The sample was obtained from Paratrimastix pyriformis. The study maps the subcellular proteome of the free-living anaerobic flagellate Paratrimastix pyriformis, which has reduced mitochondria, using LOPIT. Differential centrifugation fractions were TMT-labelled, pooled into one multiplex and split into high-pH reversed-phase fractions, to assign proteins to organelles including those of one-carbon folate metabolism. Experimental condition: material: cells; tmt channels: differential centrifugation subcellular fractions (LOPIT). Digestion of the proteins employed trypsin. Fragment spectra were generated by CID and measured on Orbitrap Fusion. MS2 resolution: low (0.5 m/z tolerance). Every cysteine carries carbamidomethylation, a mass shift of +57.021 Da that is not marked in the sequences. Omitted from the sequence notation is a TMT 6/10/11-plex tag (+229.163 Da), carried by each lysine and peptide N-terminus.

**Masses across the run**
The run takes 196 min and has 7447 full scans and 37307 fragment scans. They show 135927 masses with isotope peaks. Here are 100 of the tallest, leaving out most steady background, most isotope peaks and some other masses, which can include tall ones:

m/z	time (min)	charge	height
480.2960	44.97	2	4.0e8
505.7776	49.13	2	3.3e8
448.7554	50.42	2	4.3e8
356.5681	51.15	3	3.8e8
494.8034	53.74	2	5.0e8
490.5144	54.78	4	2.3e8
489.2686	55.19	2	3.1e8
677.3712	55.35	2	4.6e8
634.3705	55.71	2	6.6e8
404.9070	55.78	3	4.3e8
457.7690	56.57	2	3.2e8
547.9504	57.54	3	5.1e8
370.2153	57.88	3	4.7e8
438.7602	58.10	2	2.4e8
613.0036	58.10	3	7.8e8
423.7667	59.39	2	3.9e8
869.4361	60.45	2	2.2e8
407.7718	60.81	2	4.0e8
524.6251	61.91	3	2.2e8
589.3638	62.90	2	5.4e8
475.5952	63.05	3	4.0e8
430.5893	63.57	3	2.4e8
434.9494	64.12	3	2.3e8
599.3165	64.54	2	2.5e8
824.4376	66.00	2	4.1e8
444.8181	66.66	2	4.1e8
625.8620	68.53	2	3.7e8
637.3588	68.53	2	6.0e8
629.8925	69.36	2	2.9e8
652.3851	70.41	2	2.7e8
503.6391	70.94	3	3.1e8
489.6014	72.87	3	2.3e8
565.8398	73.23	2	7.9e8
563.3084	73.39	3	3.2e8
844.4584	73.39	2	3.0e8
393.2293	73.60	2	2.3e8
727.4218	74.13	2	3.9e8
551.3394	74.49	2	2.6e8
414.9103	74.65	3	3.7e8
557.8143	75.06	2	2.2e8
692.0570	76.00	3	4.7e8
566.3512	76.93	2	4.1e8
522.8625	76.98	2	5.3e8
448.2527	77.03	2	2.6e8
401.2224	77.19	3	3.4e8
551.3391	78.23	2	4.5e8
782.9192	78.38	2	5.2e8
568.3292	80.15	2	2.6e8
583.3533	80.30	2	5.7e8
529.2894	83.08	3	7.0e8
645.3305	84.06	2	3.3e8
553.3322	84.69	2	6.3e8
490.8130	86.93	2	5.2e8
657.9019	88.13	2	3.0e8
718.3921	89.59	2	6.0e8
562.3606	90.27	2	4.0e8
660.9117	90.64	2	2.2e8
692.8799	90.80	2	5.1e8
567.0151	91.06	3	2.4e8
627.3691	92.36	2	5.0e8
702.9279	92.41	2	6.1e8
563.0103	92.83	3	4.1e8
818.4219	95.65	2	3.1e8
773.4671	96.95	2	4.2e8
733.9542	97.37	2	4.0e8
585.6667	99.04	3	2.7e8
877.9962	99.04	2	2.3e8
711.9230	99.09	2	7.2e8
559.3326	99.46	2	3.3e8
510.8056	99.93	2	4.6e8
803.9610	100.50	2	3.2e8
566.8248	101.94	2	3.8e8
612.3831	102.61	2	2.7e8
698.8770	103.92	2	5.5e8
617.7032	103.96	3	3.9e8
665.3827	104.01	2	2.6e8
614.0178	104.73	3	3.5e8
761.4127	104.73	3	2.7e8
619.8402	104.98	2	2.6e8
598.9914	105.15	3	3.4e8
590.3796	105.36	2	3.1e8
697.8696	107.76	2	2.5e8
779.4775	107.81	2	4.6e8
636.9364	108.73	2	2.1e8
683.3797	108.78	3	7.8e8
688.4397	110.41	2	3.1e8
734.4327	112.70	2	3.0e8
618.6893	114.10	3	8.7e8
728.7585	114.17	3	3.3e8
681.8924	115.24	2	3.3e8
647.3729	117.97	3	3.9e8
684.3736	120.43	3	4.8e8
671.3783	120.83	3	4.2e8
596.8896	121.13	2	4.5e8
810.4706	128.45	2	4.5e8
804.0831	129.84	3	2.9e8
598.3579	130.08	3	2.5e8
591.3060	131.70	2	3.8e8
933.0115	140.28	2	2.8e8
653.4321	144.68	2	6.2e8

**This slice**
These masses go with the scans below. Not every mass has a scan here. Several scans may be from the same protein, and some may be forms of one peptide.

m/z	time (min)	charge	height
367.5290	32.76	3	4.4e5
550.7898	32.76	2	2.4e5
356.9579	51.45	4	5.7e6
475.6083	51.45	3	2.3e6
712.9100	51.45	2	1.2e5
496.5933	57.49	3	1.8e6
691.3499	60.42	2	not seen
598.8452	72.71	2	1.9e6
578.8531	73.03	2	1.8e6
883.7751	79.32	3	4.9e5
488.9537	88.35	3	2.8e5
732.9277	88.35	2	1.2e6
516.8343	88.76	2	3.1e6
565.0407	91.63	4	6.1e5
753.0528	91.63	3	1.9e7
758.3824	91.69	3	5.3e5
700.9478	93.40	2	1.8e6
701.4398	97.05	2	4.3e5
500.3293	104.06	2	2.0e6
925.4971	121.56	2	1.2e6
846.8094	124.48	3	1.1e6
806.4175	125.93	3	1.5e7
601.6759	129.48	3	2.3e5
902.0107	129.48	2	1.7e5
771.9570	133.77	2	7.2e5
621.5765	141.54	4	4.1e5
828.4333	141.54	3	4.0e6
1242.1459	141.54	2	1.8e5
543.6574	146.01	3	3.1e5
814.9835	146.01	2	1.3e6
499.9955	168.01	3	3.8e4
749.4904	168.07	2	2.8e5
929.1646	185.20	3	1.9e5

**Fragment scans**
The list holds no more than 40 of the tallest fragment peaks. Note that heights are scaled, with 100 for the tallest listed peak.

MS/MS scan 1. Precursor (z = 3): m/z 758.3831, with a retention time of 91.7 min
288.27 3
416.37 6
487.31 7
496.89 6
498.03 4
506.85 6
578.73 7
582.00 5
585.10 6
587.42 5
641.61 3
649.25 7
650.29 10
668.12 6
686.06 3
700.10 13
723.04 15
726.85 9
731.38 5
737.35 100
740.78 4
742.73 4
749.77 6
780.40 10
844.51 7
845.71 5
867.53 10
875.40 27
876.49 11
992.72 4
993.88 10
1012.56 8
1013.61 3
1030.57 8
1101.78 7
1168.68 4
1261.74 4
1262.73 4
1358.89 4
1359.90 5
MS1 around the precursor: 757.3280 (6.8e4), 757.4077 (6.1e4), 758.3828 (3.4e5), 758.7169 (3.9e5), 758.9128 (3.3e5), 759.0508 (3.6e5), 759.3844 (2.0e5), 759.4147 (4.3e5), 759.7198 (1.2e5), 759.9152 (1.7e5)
Assignments: 288.27: y(2) +LR | 875.40: y(7) | 1012.56: y(8) +H | 506.85: y(8)²⁺ | 1168.68: y(10) +GV | 641.61: y(11)²⁺ +I | 649.25: b(4) | 582.00: b(9)²⁺ | 1261.74: b(10) +V | 700.10: b(11)²⁺ +H | 993.88: b(16)²⁺ | 876.49: y(7) 13C | 1013.61: y(8) 13C | 1262.73: b(10) 13C
Ranked matches:
1) M(ox)SGQPVFIGVHPSNCELR (prob. 90%)
Protein: 60S ribosomal protein L26 (PAPYR_5288, A0ABQ8UN77)

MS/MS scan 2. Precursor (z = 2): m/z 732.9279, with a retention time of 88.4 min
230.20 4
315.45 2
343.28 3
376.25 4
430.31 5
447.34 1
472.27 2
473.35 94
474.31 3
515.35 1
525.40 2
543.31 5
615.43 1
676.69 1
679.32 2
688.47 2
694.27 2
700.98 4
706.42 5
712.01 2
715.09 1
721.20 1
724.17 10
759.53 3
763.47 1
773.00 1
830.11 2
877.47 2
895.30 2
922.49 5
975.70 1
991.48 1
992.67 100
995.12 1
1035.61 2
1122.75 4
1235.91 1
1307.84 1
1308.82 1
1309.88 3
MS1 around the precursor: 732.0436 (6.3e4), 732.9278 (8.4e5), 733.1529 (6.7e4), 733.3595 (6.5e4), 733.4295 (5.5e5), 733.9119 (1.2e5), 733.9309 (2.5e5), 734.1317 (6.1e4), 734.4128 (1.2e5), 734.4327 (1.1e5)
Assignments: 376.25: y(1) +K | 473.35: y(2) +P | 759.53: y(5) +GND | 922.49: y(6) +Y | 1122.75: y(8) +SI | 343.28: b(1) +L | 430.31: b(2) +S | 543.31: b(3) +I | 706.42: b(4) +Y | 763.47: b(5) +G | 877.47: b(6) +N | 992.67: b(7) +D | 525.40: b(3)-H2O | 688.47: b(4)-H2O | 515.35: a(3) | 724.17: precursor-H2O²⁺ | 474.31: y(2) 13C
Ranked matches:
1) LSIYGNDPK (prob. 99%)
Protein: AMP deaminase (PAPYR_3550, A0ABQ8UMY7)

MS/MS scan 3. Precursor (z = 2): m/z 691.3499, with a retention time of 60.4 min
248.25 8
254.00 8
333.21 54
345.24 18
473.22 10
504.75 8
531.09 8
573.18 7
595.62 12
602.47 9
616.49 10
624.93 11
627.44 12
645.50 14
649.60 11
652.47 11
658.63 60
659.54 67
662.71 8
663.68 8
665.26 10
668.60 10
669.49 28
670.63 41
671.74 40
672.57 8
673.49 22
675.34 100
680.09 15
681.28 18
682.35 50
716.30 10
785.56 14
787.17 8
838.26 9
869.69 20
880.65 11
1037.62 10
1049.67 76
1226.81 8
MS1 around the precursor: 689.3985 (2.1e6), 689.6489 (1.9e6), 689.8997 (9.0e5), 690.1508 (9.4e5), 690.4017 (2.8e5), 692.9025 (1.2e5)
Assignments: 333.21: y(3) +GTR | 838.26: y(8) | 1037.62: y(10) +QA | 345.24: b(1) +D | 473.22: b(2) +Q | 645.50: b(4) +AT | 716.30: b(5) +A | 1049.67: b(8) +AFD | 627.44: b(4)-H2O | 682.35: precursor-H2O²⁺
Ranked matches:
1) DQATAAFDGTR (prob. 99%)
Protein: Tyrosine-protein kinase ephrin type A/B receptor-like domain-containing protein (PAPYR_2547, A0ABQ8UWG1)

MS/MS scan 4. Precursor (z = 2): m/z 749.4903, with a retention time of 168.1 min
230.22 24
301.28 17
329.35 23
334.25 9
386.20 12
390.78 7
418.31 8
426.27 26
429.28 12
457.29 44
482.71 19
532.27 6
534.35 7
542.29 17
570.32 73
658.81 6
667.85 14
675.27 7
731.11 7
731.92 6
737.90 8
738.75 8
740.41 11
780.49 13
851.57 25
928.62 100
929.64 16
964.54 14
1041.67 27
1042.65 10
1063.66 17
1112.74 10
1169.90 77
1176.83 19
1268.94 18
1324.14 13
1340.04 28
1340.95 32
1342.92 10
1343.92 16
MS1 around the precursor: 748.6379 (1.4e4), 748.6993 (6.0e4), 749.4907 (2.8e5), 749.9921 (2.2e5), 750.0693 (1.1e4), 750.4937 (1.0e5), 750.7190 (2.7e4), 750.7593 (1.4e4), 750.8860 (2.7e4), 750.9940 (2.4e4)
Assignments: 534.35: y(4) | 928.62: y(8) | 1041.67: y(9) +L | 1112.74: y(10) +A | 1169.90: y(11) +G | 329.35: b(1) +V | 386.20: b(2) +G | 457.29: b(3) +A | 570.32: b(4) +L | 780.49: b(6) +PL | 851.57: b(7) +A | 964.54: b(8) +L | 1063.66: b(9) +V | 1176.83: b(10) +L | 418.31: y(3)-NH3 | 301.28: a(1) | 429.28: a(3) | 542.29: a(4) | 740.41: precursor-H2O²⁺ | 929.64: y(8) 13C | 1042.65: y(9) 13C
Ranked matches:
1) VGALPLALVLFR (prob. 99%)
Protein: Neuroblastoma-amplified sequence (PAPYR_3688, A0ABQ8UM75)

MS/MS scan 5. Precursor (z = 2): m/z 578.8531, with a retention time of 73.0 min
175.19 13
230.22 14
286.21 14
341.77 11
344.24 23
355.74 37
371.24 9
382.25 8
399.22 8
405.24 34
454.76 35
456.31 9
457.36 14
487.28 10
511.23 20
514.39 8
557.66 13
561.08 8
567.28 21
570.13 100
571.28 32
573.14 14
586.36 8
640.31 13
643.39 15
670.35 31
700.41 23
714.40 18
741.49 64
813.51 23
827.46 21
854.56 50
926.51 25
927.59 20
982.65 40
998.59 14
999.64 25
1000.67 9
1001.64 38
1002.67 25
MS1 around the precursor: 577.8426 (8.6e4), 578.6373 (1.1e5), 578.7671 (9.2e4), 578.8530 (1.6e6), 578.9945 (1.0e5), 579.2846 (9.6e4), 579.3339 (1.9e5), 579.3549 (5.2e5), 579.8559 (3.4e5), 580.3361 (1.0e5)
Assignments: 175.19: y(1) +R | 487.28: y(4) +ALQ | 586.36: y(5) +V | 700.41: y(6) +N | 813.51: y(7) +L | 344.24: b(1) +N | 457.36: b(2) +L | 670.35: b(4) +NV | 741.49: b(5) +A | 854.56: b(6) +L | 982.65: b(7) +Q | 286.21: y(2)-NH3 | 399.22: y(3)-NH3 | 570.13: precursor-H2O²⁺
Ranked matches:
1) NLNVALQR (prob. 99%)
Protein: NADH-dependent butanol dehydrogenase A (PAPYR_276, A0ABQ8UVA6)

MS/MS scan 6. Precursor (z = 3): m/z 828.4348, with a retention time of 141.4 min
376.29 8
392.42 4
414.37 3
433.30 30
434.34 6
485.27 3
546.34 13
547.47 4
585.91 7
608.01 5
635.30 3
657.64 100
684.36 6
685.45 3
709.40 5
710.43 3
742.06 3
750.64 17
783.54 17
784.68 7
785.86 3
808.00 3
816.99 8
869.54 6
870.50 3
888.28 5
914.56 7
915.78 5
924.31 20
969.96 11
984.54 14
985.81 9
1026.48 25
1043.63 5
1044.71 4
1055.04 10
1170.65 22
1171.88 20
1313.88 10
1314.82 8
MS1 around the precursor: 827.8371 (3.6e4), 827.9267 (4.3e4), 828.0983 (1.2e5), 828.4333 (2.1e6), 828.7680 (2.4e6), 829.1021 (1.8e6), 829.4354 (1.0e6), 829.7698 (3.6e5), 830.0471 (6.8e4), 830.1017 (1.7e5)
Assignments: 376.29: y(1) +K | 433.30: y(2) +G | 546.34: y(3) +L | 709.40: y(4) +Y | 869.54: y(5) +C | 984.54: y(6) +D | 1170.65: y(7) +W | 585.91: y(7)²⁺ | 635.30: y(8)²⁺ +V | 414.37: b(2) +AI | 485.27: b(3) +A | 684.36: b(6) +AGA | 783.54: b(7) +V | 914.56: b(8) +M | 1043.63: b(9) +E | 608.01: b(11)²⁺ +GN | 1313.88: b(12) +V | 657.64: b(12)²⁺ | 750.64: b(13)²⁺ +W | 808.00: b(14)²⁺ +D | 1026.48: b(17)²⁺ or y(17)-H2O²⁺ | 434.34: y(2) 13C | 547.47: y(3) 13C | 685.45: b(6) 13C | 784.68: b(7) 13C | 870.50: y(5) 13C | 1044.71: b(9) 13C | 1314.82: b(12) 13C
Ranked matches:
1) AIAAGAVMEGNVWDCYLGK (prob. 99%)
Protein: NADH-dependent butanol dehydrogenase A (PAPYR_276, A0ABQ8UVA6)

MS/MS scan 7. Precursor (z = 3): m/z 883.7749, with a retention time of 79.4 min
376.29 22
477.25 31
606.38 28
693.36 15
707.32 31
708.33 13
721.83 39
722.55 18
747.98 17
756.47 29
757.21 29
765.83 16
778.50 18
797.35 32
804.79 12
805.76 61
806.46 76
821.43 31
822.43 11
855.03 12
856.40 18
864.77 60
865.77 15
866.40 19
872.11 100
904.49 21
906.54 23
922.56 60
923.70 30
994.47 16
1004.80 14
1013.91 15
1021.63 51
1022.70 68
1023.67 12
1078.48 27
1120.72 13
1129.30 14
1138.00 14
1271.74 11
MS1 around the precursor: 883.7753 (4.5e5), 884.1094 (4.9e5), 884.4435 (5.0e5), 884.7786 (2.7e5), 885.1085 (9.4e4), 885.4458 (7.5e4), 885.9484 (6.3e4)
Assignments: 376.29: y(1) +K | 477.25: y(2) +T | 821.43: y(5) +NTE | 922.56: y(6) +T | 1021.63: y(7) +V | 1120.72: y(8) +V | 778.50: b(6) | 994.47: b(8) +SE | 1271.74: b(10) +YN | 693.36: b(11)²⁺ +N | 721.83: b(12)²⁺ +G | 765.83: b(13)²⁺ +S | 864.77: b(15)²⁺ +VV | 1138.00: b(20)²⁺ | 904.49: y(6)-H2O | 756.47: b(13)-H2O²⁺ | 606.38: y(3) or b(4) | 707.32: y(4) or b(5) | 1022.70: y(17)²⁺ or b(18)²⁺ | 822.43: y(5) 13C | 923.70: y(6) 13C
Ranked matches:
1) TMSGTASEYNNGSVVTNTETK (prob. 99%)
Protein: NADH-dependent butanol dehydrogenase A (PAPYR_276, A0ABQ8UVA6)

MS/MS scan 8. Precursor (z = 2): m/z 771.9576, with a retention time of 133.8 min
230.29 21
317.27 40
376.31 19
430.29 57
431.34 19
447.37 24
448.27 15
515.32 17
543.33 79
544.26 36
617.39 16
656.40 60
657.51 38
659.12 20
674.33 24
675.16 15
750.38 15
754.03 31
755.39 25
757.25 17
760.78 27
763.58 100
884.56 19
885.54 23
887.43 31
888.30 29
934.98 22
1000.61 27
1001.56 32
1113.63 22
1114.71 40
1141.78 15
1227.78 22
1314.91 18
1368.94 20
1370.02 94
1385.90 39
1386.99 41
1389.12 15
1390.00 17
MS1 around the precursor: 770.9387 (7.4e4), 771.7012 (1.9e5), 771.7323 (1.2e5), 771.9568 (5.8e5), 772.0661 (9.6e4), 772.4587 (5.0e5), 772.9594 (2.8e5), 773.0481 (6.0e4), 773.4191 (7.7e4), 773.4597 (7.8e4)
Assignments: 887.43: y(7) | 1000.61: y(8) +L | 1113.63: y(9) +L | 317.27: b(1) +S | 430.29: b(2) +L | 543.33: b(3) +L | 656.40: b(4) +L | 884.56: b(6) +DL | 1368.94: b(10) | 755.39: y(6)-NH3 | 515.32: a(3) | 431.34: b(2) 13C | 544.26: b(3) 13C
Ranked matches:
1) SLLLDLQQLDR (prob. 99%)
Protein: Neuroblastoma-amplified sequence (PAPYR_3688, A0ABQ8UM75)

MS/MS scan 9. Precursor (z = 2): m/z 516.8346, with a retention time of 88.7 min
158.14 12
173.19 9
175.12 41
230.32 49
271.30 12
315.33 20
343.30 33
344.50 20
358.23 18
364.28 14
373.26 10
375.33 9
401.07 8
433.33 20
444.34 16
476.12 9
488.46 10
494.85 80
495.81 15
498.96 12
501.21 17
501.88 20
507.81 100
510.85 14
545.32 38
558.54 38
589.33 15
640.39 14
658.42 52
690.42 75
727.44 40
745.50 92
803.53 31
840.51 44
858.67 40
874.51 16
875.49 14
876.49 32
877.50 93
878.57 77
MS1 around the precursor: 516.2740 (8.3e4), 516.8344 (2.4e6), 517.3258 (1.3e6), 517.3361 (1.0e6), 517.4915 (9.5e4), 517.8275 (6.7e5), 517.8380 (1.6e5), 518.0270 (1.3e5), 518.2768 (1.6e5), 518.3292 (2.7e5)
Assignments: 175.12: y(1) +R | 375.33: y(3) +SL | 488.46: y(4) +I | 589.33: y(5) +T | 690.42: y(6) +T | 343.30: b(1) +L | 444.34: b(2) +T | 545.32: b(3) +T | 658.42: b(4) +I | 745.50: b(5) +S | 858.67: b(6) +L | 158.14: y(1)-NH3 | 358.23: y(3)-NH3 | 640.39: b(4)-H2O | 727.44: b(5)-H2O | 840.51: b(6)-H2O | 315.33: a(1) | 507.81: precursor-H2O²⁺
Ranked matches:
1) LTTISLR (prob. 95%)
Protein: USP domain-containing protein (PAPYR_7907, A0ABQ8UIY8)

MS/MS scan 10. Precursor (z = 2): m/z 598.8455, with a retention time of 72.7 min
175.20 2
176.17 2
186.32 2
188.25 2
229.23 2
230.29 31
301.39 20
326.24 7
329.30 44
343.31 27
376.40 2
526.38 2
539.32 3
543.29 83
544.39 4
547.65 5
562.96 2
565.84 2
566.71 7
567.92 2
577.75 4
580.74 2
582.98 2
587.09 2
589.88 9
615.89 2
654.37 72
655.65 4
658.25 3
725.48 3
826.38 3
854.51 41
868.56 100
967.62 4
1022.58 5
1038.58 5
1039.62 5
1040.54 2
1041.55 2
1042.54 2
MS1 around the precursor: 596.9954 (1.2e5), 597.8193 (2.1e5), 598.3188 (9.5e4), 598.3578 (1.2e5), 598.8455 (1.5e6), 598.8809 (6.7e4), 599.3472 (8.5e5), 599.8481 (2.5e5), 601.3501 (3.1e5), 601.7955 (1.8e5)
Assignments: 175.20: y(1) +R | 343.31: y(3) +PA | 543.29: y(5) +AE | 658.25: y(6) +D | 868.56: y(8) +PL | 329.30: b(1) +V | 539.32: b(3) +PL | 654.37: b(4) +D | 725.48: b(5) +A | 854.51: b(6) +E | 1022.58: b(8) +PA | 326.24: y(3)-NH3 | 526.38: y(5)-NH3 | 301.39: a(1) | 589.88: precursor-H2O²⁺ | 544.39: y(5) 13C
Ranked matches:
1) VPLDAEPAR (prob. 99%)
Protein: Neuroblastoma-amplified sequence (PAPYR_3688, A0ABQ8UM75)

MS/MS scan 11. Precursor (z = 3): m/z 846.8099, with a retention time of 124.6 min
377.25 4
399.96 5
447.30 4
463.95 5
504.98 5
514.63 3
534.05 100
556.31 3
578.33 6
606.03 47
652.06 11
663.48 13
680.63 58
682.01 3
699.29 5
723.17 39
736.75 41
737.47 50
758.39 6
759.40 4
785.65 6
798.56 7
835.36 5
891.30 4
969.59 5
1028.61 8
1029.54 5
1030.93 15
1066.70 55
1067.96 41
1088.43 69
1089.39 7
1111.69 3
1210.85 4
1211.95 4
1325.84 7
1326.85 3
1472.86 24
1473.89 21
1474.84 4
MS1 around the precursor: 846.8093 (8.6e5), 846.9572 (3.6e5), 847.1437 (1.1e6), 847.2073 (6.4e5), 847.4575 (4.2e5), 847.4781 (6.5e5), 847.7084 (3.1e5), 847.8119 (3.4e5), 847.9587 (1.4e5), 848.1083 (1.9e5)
Assignments: 758.39: y(5) | 969.59: y(7) +PN | 1066.70: y(8) +P | 534.05: y(8)²⁺ | 723.17: y(18)³⁺ | 504.98: b(8)²⁺ | 578.33: b(9)²⁺ +F | 652.06: b(10)²⁺ +F | 680.63: b(11)²⁺ +G | 1472.86: b(12) +I | 736.75: b(12)²⁺ | 785.65: b(13)²⁺ +P | 891.30: b(15)²⁺ +PN | 759.40: y(5) 13C | 1473.89: b(12) 13C
Ranked matches:
1) AAGVEHVDFFGIPPNPTLAK (prob. 90%)
Protein: NADH-dependent butanol dehydrogenase A (PAPYR_276, A0ABQ8UVA6)

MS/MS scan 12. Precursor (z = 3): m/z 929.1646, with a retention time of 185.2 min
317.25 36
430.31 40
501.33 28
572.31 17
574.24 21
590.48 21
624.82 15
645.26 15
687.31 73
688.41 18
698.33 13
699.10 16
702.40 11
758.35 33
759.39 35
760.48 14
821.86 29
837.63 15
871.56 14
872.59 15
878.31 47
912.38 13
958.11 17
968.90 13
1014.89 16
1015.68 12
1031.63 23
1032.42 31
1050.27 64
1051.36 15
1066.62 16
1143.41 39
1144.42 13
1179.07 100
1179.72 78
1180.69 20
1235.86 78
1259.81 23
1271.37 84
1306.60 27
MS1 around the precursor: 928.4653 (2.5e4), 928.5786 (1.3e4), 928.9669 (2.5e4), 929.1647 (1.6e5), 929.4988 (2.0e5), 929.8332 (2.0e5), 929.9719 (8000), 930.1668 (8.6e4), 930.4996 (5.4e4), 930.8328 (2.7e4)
Assignments: 430.31: y(4) | 501.33: y(5) +A | 572.31: y(6) +A | 687.31: y(7) +D | 758.35: y(8) +A | 871.56: y(9) +L | 1031.63: y(10) +C | 1259.81: y(12) +DL | 574.24: b(3) +SEQ | 645.26: b(4) +A | 702.40: b(5) +G | 759.39: b(6) +G | 1066.62: b(9) +PPI | 1179.72: b(10) +L | 590.48: b(10)²⁺ | 821.86: b(14)²⁺ | 878.31: b(15)²⁺ +L | 958.11: b(16)²⁺ +C | 1014.89: b(17)²⁺ +L | 1050.27: b(18)²⁺ +A | 1143.41: b(20)²⁺ +DA | 1179.07: b(21)²⁺ +A | 1306.60: b(24)²⁺ +LAA | 698.33: b(12)-H2O²⁺ | 317.25: y(3) or b(1) | 688.41: y(7) 13C | 1180.69: b(10) 13C
Ranked matches:
1) SEQAGGPPILSFLDLCLADAALAAR (prob. 99%)
Protein: Neuroblastoma-amplified sequence (PAPYR_3688, A0ABQ8UM75)

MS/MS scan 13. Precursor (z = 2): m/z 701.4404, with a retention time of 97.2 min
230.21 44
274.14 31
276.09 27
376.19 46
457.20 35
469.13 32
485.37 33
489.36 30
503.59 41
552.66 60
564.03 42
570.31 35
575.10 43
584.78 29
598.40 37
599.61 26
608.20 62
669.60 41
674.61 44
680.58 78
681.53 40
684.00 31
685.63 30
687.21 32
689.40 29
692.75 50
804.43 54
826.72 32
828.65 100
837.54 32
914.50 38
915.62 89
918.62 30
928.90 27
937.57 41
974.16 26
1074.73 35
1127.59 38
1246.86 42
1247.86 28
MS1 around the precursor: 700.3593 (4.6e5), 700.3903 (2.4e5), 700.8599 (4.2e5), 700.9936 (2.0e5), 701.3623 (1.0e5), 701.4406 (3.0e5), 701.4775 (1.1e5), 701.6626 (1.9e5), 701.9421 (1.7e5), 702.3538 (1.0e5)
Assignments: 376.19: y(1) +K | 489.36: y(2) +I | 804.43: y(5) +GQ(deam)E | 485.37: b(3) +VGV | 598.40: b(4) +I | 457.20: a(3) | 692.75: precursor-H2O²⁺
Ranked matches:
1) VGVIGQ(deam)EIK (prob. 40%)
Protein: NADH-dependent butanol dehydrogenase A (PAPYR_276, A0ABQ8UVA6), if the peptide is right

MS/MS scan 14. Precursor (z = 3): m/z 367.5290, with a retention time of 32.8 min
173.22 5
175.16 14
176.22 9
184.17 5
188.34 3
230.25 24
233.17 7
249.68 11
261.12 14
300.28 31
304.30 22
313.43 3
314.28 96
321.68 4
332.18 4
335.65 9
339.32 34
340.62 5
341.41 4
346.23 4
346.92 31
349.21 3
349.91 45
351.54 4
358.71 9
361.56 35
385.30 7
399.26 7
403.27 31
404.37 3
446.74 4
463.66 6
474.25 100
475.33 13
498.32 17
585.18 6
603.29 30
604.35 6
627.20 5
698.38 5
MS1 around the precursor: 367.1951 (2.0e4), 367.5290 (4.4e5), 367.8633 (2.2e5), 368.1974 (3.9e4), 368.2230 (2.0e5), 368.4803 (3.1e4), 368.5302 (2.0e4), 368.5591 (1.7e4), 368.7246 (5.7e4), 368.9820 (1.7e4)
Assignments: 175.16: y(1) +R | 304.30: y(2) +E | 403.27: y(3) +V | 474.25: y(4) +A | 603.29: y(5) +E | 184.17: b(1)²⁺ +H | 498.32: b(2) +M | 249.68: b(2)²⁺ | 627.20: b(3) +E | 314.28: b(3)²⁺ | 698.38: b(4) +A | 349.91: b(4)²⁺ | 399.26: b(5)²⁺ +V | 385.30: y(3)-H2O | 358.71: y(6)-H2O²⁺ | 339.32: a(1) | 361.56: precursor-H2O³⁺ | 404.37: y(3) 13C | 475.33: y(4) 13C | 604.35: y(5) 13C
Ranked matches:
1) HMEAVER (prob. 99%)
Protein: Neuroblastoma-amplified sequence (PAPYR_3688, A0ABQ8UM75)

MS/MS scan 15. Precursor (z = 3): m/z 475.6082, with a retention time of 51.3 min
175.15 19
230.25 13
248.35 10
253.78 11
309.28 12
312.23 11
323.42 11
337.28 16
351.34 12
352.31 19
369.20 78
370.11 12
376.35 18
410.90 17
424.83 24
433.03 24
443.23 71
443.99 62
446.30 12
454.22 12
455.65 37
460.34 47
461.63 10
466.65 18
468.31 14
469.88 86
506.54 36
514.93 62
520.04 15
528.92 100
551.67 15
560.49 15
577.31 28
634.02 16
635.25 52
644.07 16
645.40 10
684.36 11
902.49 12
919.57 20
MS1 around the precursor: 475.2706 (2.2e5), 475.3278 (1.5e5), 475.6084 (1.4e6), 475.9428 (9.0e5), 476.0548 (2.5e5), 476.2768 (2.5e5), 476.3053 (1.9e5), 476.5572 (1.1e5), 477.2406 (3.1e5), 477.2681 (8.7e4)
Assignments: 175.15: y(1) +R | 369.20: y(3) +PP | 253.78: y(4)²⁺ +H | 351.34: b(4)²⁺ | 424.83: b(5)²⁺ +F | 919.57: b(6) +A | 460.34: b(6)²⁺ | 528.92: b(7)²⁺ +H | 684.36: b(4)-NH3 | 902.49: b(6)-NH3 | 520.04: b(7)-H2O²⁺ or y(9)²⁺ | 577.31: y(5) or b(8)²⁺ | 469.88: precursor-H2O³⁺ | 370.11: y(3) 13C
Ranked matches:
1) RPAFFAHPPR (prob. 99%)
Protein: NADH-dependent butanol dehydrogenase A (PAPYR_276, A0ABQ8UVA6)

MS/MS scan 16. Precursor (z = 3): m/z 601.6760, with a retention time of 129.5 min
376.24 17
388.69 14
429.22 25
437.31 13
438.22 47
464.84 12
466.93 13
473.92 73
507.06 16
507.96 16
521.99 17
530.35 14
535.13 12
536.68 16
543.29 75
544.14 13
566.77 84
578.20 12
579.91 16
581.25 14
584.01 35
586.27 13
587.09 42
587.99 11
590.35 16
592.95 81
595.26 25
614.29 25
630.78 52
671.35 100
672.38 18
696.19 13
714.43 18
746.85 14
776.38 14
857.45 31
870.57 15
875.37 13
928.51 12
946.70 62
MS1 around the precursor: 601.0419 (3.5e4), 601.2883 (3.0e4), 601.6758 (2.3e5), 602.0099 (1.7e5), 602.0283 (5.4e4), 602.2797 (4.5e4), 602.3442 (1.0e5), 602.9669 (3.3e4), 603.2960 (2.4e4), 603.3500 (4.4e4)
Assignments: 543.29: y(5) | 614.29: y(6) +A | 671.35: y(7) +G | 857.45: y(8) +W | 928.51: y(9) +A | 776.38: b(5) | 875.37: b(6) +V | 473.92: b(7)²⁺ +A | 566.77: b(8)²⁺ +W | 595.26: b(9)²⁺ +G | 630.78: b(10)²⁺ +A | 586.27: b(9)-H2O²⁺ | 429.22: y(8)²⁺ or y(4)-NH3 | 464.84: y(9)²⁺ or b(7)-H2O²⁺ | 544.14: y(5) 13C | 672.38: y(7) 13C
Ranked matches:
1) LSAQFVAWGAPASLR (prob. 99%)
Protein: NADH-dependent butanol dehydrogenase A (PAPYR_276, A0ABQ8UVA6)

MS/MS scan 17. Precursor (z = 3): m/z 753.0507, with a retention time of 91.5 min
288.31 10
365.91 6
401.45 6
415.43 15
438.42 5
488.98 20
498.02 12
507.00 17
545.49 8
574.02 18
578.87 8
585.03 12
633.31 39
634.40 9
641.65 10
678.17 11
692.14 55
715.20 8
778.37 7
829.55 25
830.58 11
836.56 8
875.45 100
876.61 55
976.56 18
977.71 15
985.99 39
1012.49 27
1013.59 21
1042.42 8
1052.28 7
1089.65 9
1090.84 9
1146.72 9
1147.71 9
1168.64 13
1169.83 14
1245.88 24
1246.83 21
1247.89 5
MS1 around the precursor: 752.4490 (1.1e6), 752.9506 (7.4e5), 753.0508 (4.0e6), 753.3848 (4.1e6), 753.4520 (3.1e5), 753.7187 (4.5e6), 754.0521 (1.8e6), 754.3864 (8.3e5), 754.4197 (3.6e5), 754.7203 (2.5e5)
Compared with scan 1, the neutral mass is about 16.00 Da lighter. The peaks in common include that scan's y(2), y(7), y(8), y(8)²⁺, y(10) and y(11)²⁺. Moved by the same mass, divided by the ion's charge: scan 1's b(9)²⁺ to 574.02, b(10) to 1245.88, b(11)²⁺ to 692.14.
Assignments: 288.31: y(2) +LR | 778.37: y(6) | 875.45: y(7) +P | 438.42: y(7)²⁺ | 1012.49: y(8) +H | 507.00: y(8)²⁺ | 1168.64: y(10) +GV | 585.03: y(10)²⁺ | 641.65: y(11)²⁺ +I | 715.20: y(12)²⁺ +F | 829.55: b(6) | 415.43: b(6)²⁺ | 976.56: b(7) +F | 488.98: b(7)²⁺ | 1089.65: b(8) +I | 545.49: b(8)²⁺ | 1146.72: b(9) +G | 574.02: b(9)²⁺ | 1245.88: b(10) +V | 692.14: b(11)²⁺ +H | 1042.42: b(17)²⁺ | 633.31: b(4) or y(17)³⁺ | 830.58: b(6) 13C | 876.61: y(7) 13C | 1013.59: y(8) 13C | 1246.83: b(10) 13C
Ranked matches:
1) MSGQPVFIGVHPSNCELR (prob. 99%)
Protein: 60S ribosomal protein L26 (PAPYR_5288, A0ABQ8UN77)

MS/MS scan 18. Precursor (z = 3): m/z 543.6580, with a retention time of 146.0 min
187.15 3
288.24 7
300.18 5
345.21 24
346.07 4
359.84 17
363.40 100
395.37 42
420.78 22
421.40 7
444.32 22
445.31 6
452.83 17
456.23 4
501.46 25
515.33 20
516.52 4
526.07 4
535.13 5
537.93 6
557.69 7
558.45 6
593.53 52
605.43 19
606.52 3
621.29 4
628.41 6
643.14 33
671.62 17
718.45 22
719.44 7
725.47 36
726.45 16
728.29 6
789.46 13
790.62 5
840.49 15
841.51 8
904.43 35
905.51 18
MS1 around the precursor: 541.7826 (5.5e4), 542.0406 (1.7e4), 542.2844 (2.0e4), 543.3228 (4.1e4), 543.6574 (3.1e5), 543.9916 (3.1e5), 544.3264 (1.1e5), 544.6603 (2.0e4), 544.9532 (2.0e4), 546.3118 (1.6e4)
Assignments: 288.24: y(2) +LR | 345.21: y(3) +G | 444.32: y(4) +V | 515.33: y(5) +A | 628.41: y(6) +L | 725.47: y(7) +P | 363.40: y(7)²⁺ | 840.49: y(8) +D | 420.78: y(8)²⁺ | 456.23: y(9)²⁺ +A | 605.43: b(3) +FVE | 718.45: b(4) +L | 359.84: b(4)²⁺ | 789.46: b(5) +A | 395.37: b(5)²⁺ | 904.43: b(6) +D | 452.83: b(6)²⁺ | 501.46: b(7)²⁺ +P | 593.53: b(9)²⁺ +LA | 643.14: b(10)²⁺ +V | 671.62: b(11)²⁺ +G | 445.31: y(4) 13C | 516.52: y(5) 13C | 606.52: b(3) 13C | 719.44: b(4) 13C | 726.45: y(7) 13C | 790.62: b(5) 13C | 841.51: y(8) 13C | 905.51: b(6) 13C
Ranked matches:
1) FVELADPLAVGLR (prob. 99%)
Protein: Tyrosine-protein kinase ephrin type A/B receptor-like domain-containing protein (PAPYR_2547, A0ABQ8UWG1)

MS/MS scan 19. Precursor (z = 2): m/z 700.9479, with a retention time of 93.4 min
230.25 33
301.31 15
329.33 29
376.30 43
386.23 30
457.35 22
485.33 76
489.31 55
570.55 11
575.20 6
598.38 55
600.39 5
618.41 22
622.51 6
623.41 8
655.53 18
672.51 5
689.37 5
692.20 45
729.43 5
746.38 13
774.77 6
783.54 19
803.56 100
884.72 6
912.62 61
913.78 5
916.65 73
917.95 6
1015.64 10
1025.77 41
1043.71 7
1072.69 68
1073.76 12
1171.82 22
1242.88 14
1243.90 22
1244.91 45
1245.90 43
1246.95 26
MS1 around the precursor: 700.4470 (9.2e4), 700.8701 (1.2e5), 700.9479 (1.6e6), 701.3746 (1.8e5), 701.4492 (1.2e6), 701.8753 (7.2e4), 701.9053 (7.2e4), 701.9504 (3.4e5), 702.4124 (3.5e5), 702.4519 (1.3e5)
Assignments: 376.30: y(1) +K | 489.31: y(2) +I | 618.41: y(3) +E | 746.38: y(4) +Q | 803.56: y(5) +G | 916.65: y(6) +I | 1015.64: y(7) +V | 1072.69: y(8) +G | 329.33: b(1) +V | 386.23: b(2) +G | 485.33: b(3) +V | 598.38: b(4) +I | 655.53: b(5) +G | 783.54: b(6) +Q | 912.62: b(7) +E | 1025.77: b(8) +I | 600.39: y(3)-H2O | 729.43: y(4)-NH3 | 301.31: a(1) | 457.35: a(3) | 570.55: a(4) | 884.72: a(7) | 692.20: precursor-H2O²⁺ | 913.78: b(7) 13C | 1073.76: y(8) 13C
Ranked matches:
1) VGVIGQEIK (prob. 99%)
Protein: NADH-dependent butanol dehydrogenase A (PAPYR_276, A0ABQ8UVA6)

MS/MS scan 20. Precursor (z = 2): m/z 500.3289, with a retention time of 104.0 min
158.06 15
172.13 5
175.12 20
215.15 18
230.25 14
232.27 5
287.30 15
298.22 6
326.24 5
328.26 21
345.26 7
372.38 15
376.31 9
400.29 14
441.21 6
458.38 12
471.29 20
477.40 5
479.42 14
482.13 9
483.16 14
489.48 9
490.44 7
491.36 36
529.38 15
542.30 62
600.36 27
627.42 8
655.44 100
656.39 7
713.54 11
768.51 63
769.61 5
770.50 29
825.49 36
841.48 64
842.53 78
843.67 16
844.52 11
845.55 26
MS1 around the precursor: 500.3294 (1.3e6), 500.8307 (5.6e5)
Assignments: 175.12: y(1) +R | 232.27: y(2) +G | 345.26: y(3) +L | 458.38: y(4) +L | 529.38: y(5) +A | 600.36: y(6) +A | 713.54: y(7) +L | 287.30: b(1) +G | 400.29: b(2) +L | 471.29: b(3) +A | 542.30: b(4) +A | 655.44: b(5) +L | 768.51: b(6) +L | 825.49: b(7) +G | 158.06: y(1)-NH3 | 215.15: y(2)-NH3 | 328.26: y(3)-NH3 | 441.21: y(4)-NH3 | 372.38: a(2) | 627.42: a(5) | 491.36: precursor-H2O²⁺ | 656.39: b(5) 13C | 769.61: b(6) 13C
Ranked matches:
1) GLAALLGR (prob. 99%)
Protein: Neuroblastoma-amplified sequence (PAPYR_3688, A0ABQ8UM75)

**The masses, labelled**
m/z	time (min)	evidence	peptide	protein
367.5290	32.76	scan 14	HMEAVER	Neuroblastoma-amplified sequence (A0ABQ8UM75)
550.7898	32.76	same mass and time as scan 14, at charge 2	HMEAVER	Neuroblastoma-amplified sequence (A0ABQ8UM75)
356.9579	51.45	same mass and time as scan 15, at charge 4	RPAFFAHPPR	NADH-dependent butanol dehydrogenase A (A0ABQ8UVA6)
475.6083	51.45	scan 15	RPAFFAHPPR	NADH-dependent butanol dehydrogenase A (A0ABQ8UVA6)
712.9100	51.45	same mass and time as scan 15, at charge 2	RPAFFAHPPR	NADH-dependent butanol dehydrogenase A (A0ABQ8UVA6)
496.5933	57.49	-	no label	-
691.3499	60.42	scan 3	DQATAAFDGTR	Tyrosine-protein kinase ephrin type A/B receptor-like domain-containing protein (A0ABQ8UWG1)
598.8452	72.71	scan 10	VPLDAEPAR	Neuroblastoma-amplified sequence (A0ABQ8UM75)
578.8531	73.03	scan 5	NLNVALQR	NADH-dependent butanol dehydrogenase A (A0ABQ8UVA6)
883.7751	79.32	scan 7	TMSGTASEYNNGSVVTNTETK	NADH-dependent butanol dehydrogenase A (A0ABQ8UVA6)
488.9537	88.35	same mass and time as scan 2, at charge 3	LSIYGNDPK	AMP deaminase (A0ABQ8UMY7)
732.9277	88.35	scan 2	LSIYGNDPK	AMP deaminase (A0ABQ8UMY7)
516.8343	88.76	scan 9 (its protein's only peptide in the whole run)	LTTISLR	USP domain-containing protein (A0ABQ8UIY8) (rests on one peptide)
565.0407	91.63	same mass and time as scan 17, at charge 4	MSGQPVFIGVHPSNCELR	60S ribosomal protein L26 (A0ABQ8UN77)
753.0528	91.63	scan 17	MSGQPVFIGVHPSNCELR	60S ribosomal protein L26 (A0ABQ8UN77)
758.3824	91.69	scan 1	M(ox)SGQPVFIGVHPSNCELR	60S ribosomal protein L26 (A0ABQ8UN77)
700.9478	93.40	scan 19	VGVIGQEIK	NADH-dependent butanol dehydrogenase A (A0ABQ8UVA6)
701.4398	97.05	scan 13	VGVIGQ(deam)EIK (only a guess)	NADH-dependent butanol dehydrogenase A (A0ABQ8UVA6), if the peptide is right
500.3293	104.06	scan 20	GLAALLGR	Neuroblastoma-amplified sequence (A0ABQ8UM75)
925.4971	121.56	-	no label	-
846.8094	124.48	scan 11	AAGVEHVDFFGIPPNPTLAK	NADH-dependent butanol dehydrogenase A (A0ABQ8UVA6)
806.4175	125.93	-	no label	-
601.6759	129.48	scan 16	LSAQFVAWGAPASLR	NADH-dependent butanol dehydrogenase A (A0ABQ8UVA6)
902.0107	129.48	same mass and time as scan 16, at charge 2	LSAQFVAWGAPASLR	NADH-dependent butanol dehydrogenase A (A0ABQ8UVA6)
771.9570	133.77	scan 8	SLLLDLQQLDR	Neuroblastoma-amplified sequence (A0ABQ8UM75)
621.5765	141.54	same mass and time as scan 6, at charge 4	AIAAGAVMEGNVWDCYLGK	NADH-dependent butanol dehydrogenase A (A0ABQ8UVA6)
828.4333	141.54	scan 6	AIAAGAVMEGNVWDCYLGK	NADH-dependent butanol dehydrogenase A (A0ABQ8UVA6)
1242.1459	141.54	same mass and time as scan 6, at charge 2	AIAAGAVMEGNVWDCYLGK	NADH-dependent butanol dehydrogenase A (A0ABQ8UVA6)
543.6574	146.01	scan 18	FVELADPLAVGLR	Tyrosine-protein kinase ephrin type A/B receptor-like domain-containing protein (A0ABQ8UWG1)
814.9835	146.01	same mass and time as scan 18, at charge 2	FVELADPLAVGLR	Tyrosine-protein kinase ephrin type A/B receptor-like domain-containing protein (A0ABQ8UWG1)
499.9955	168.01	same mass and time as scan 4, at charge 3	VGALPLALVLFR	Neuroblastoma-amplified sequence (A0ABQ8UM75)
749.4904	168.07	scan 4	VGALPLALVLFR	Neuroblastoma-amplified sequence (A0ABQ8UM75)
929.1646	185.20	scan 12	SEQAGGPPILSFLDLCLADAALAAR	Neuroblastoma-amplified sequence (A0ABQ8UM75)

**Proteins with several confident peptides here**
- Scans 3 and 18: 2 peptides of Tyrosine-protein kinase ephrin type A/B receptor-like domain-containing protein (PAPYR_2547, A0ABQ8UWG1). These scans cover residues 753-765 and 833-843 of its 991 residues.
- Scans 4, 8, 10, 12, 14 and 20: 6 peptides of Neuroblastoma-amplified sequence (PAPYR_3688, A0ABQ8UM75). These scans cover residues 1152-1160, 1423-1433, 1933-1939, 2218-2229, 2385-2392 and 2448-2472 of its 3204 residues.
- Scans 5, 6, 7, 11, 15, 16 and 19: 7 peptides of NADH-dependent butanol dehydrogenase A (PAPYR_276, A0ABQ8UVA6). These scans cover residues 20-28, 59-78, 108-126, 141-161, 164-173, 217-224 and 329-343 of its 824 residues. Scan 13 may belong here too.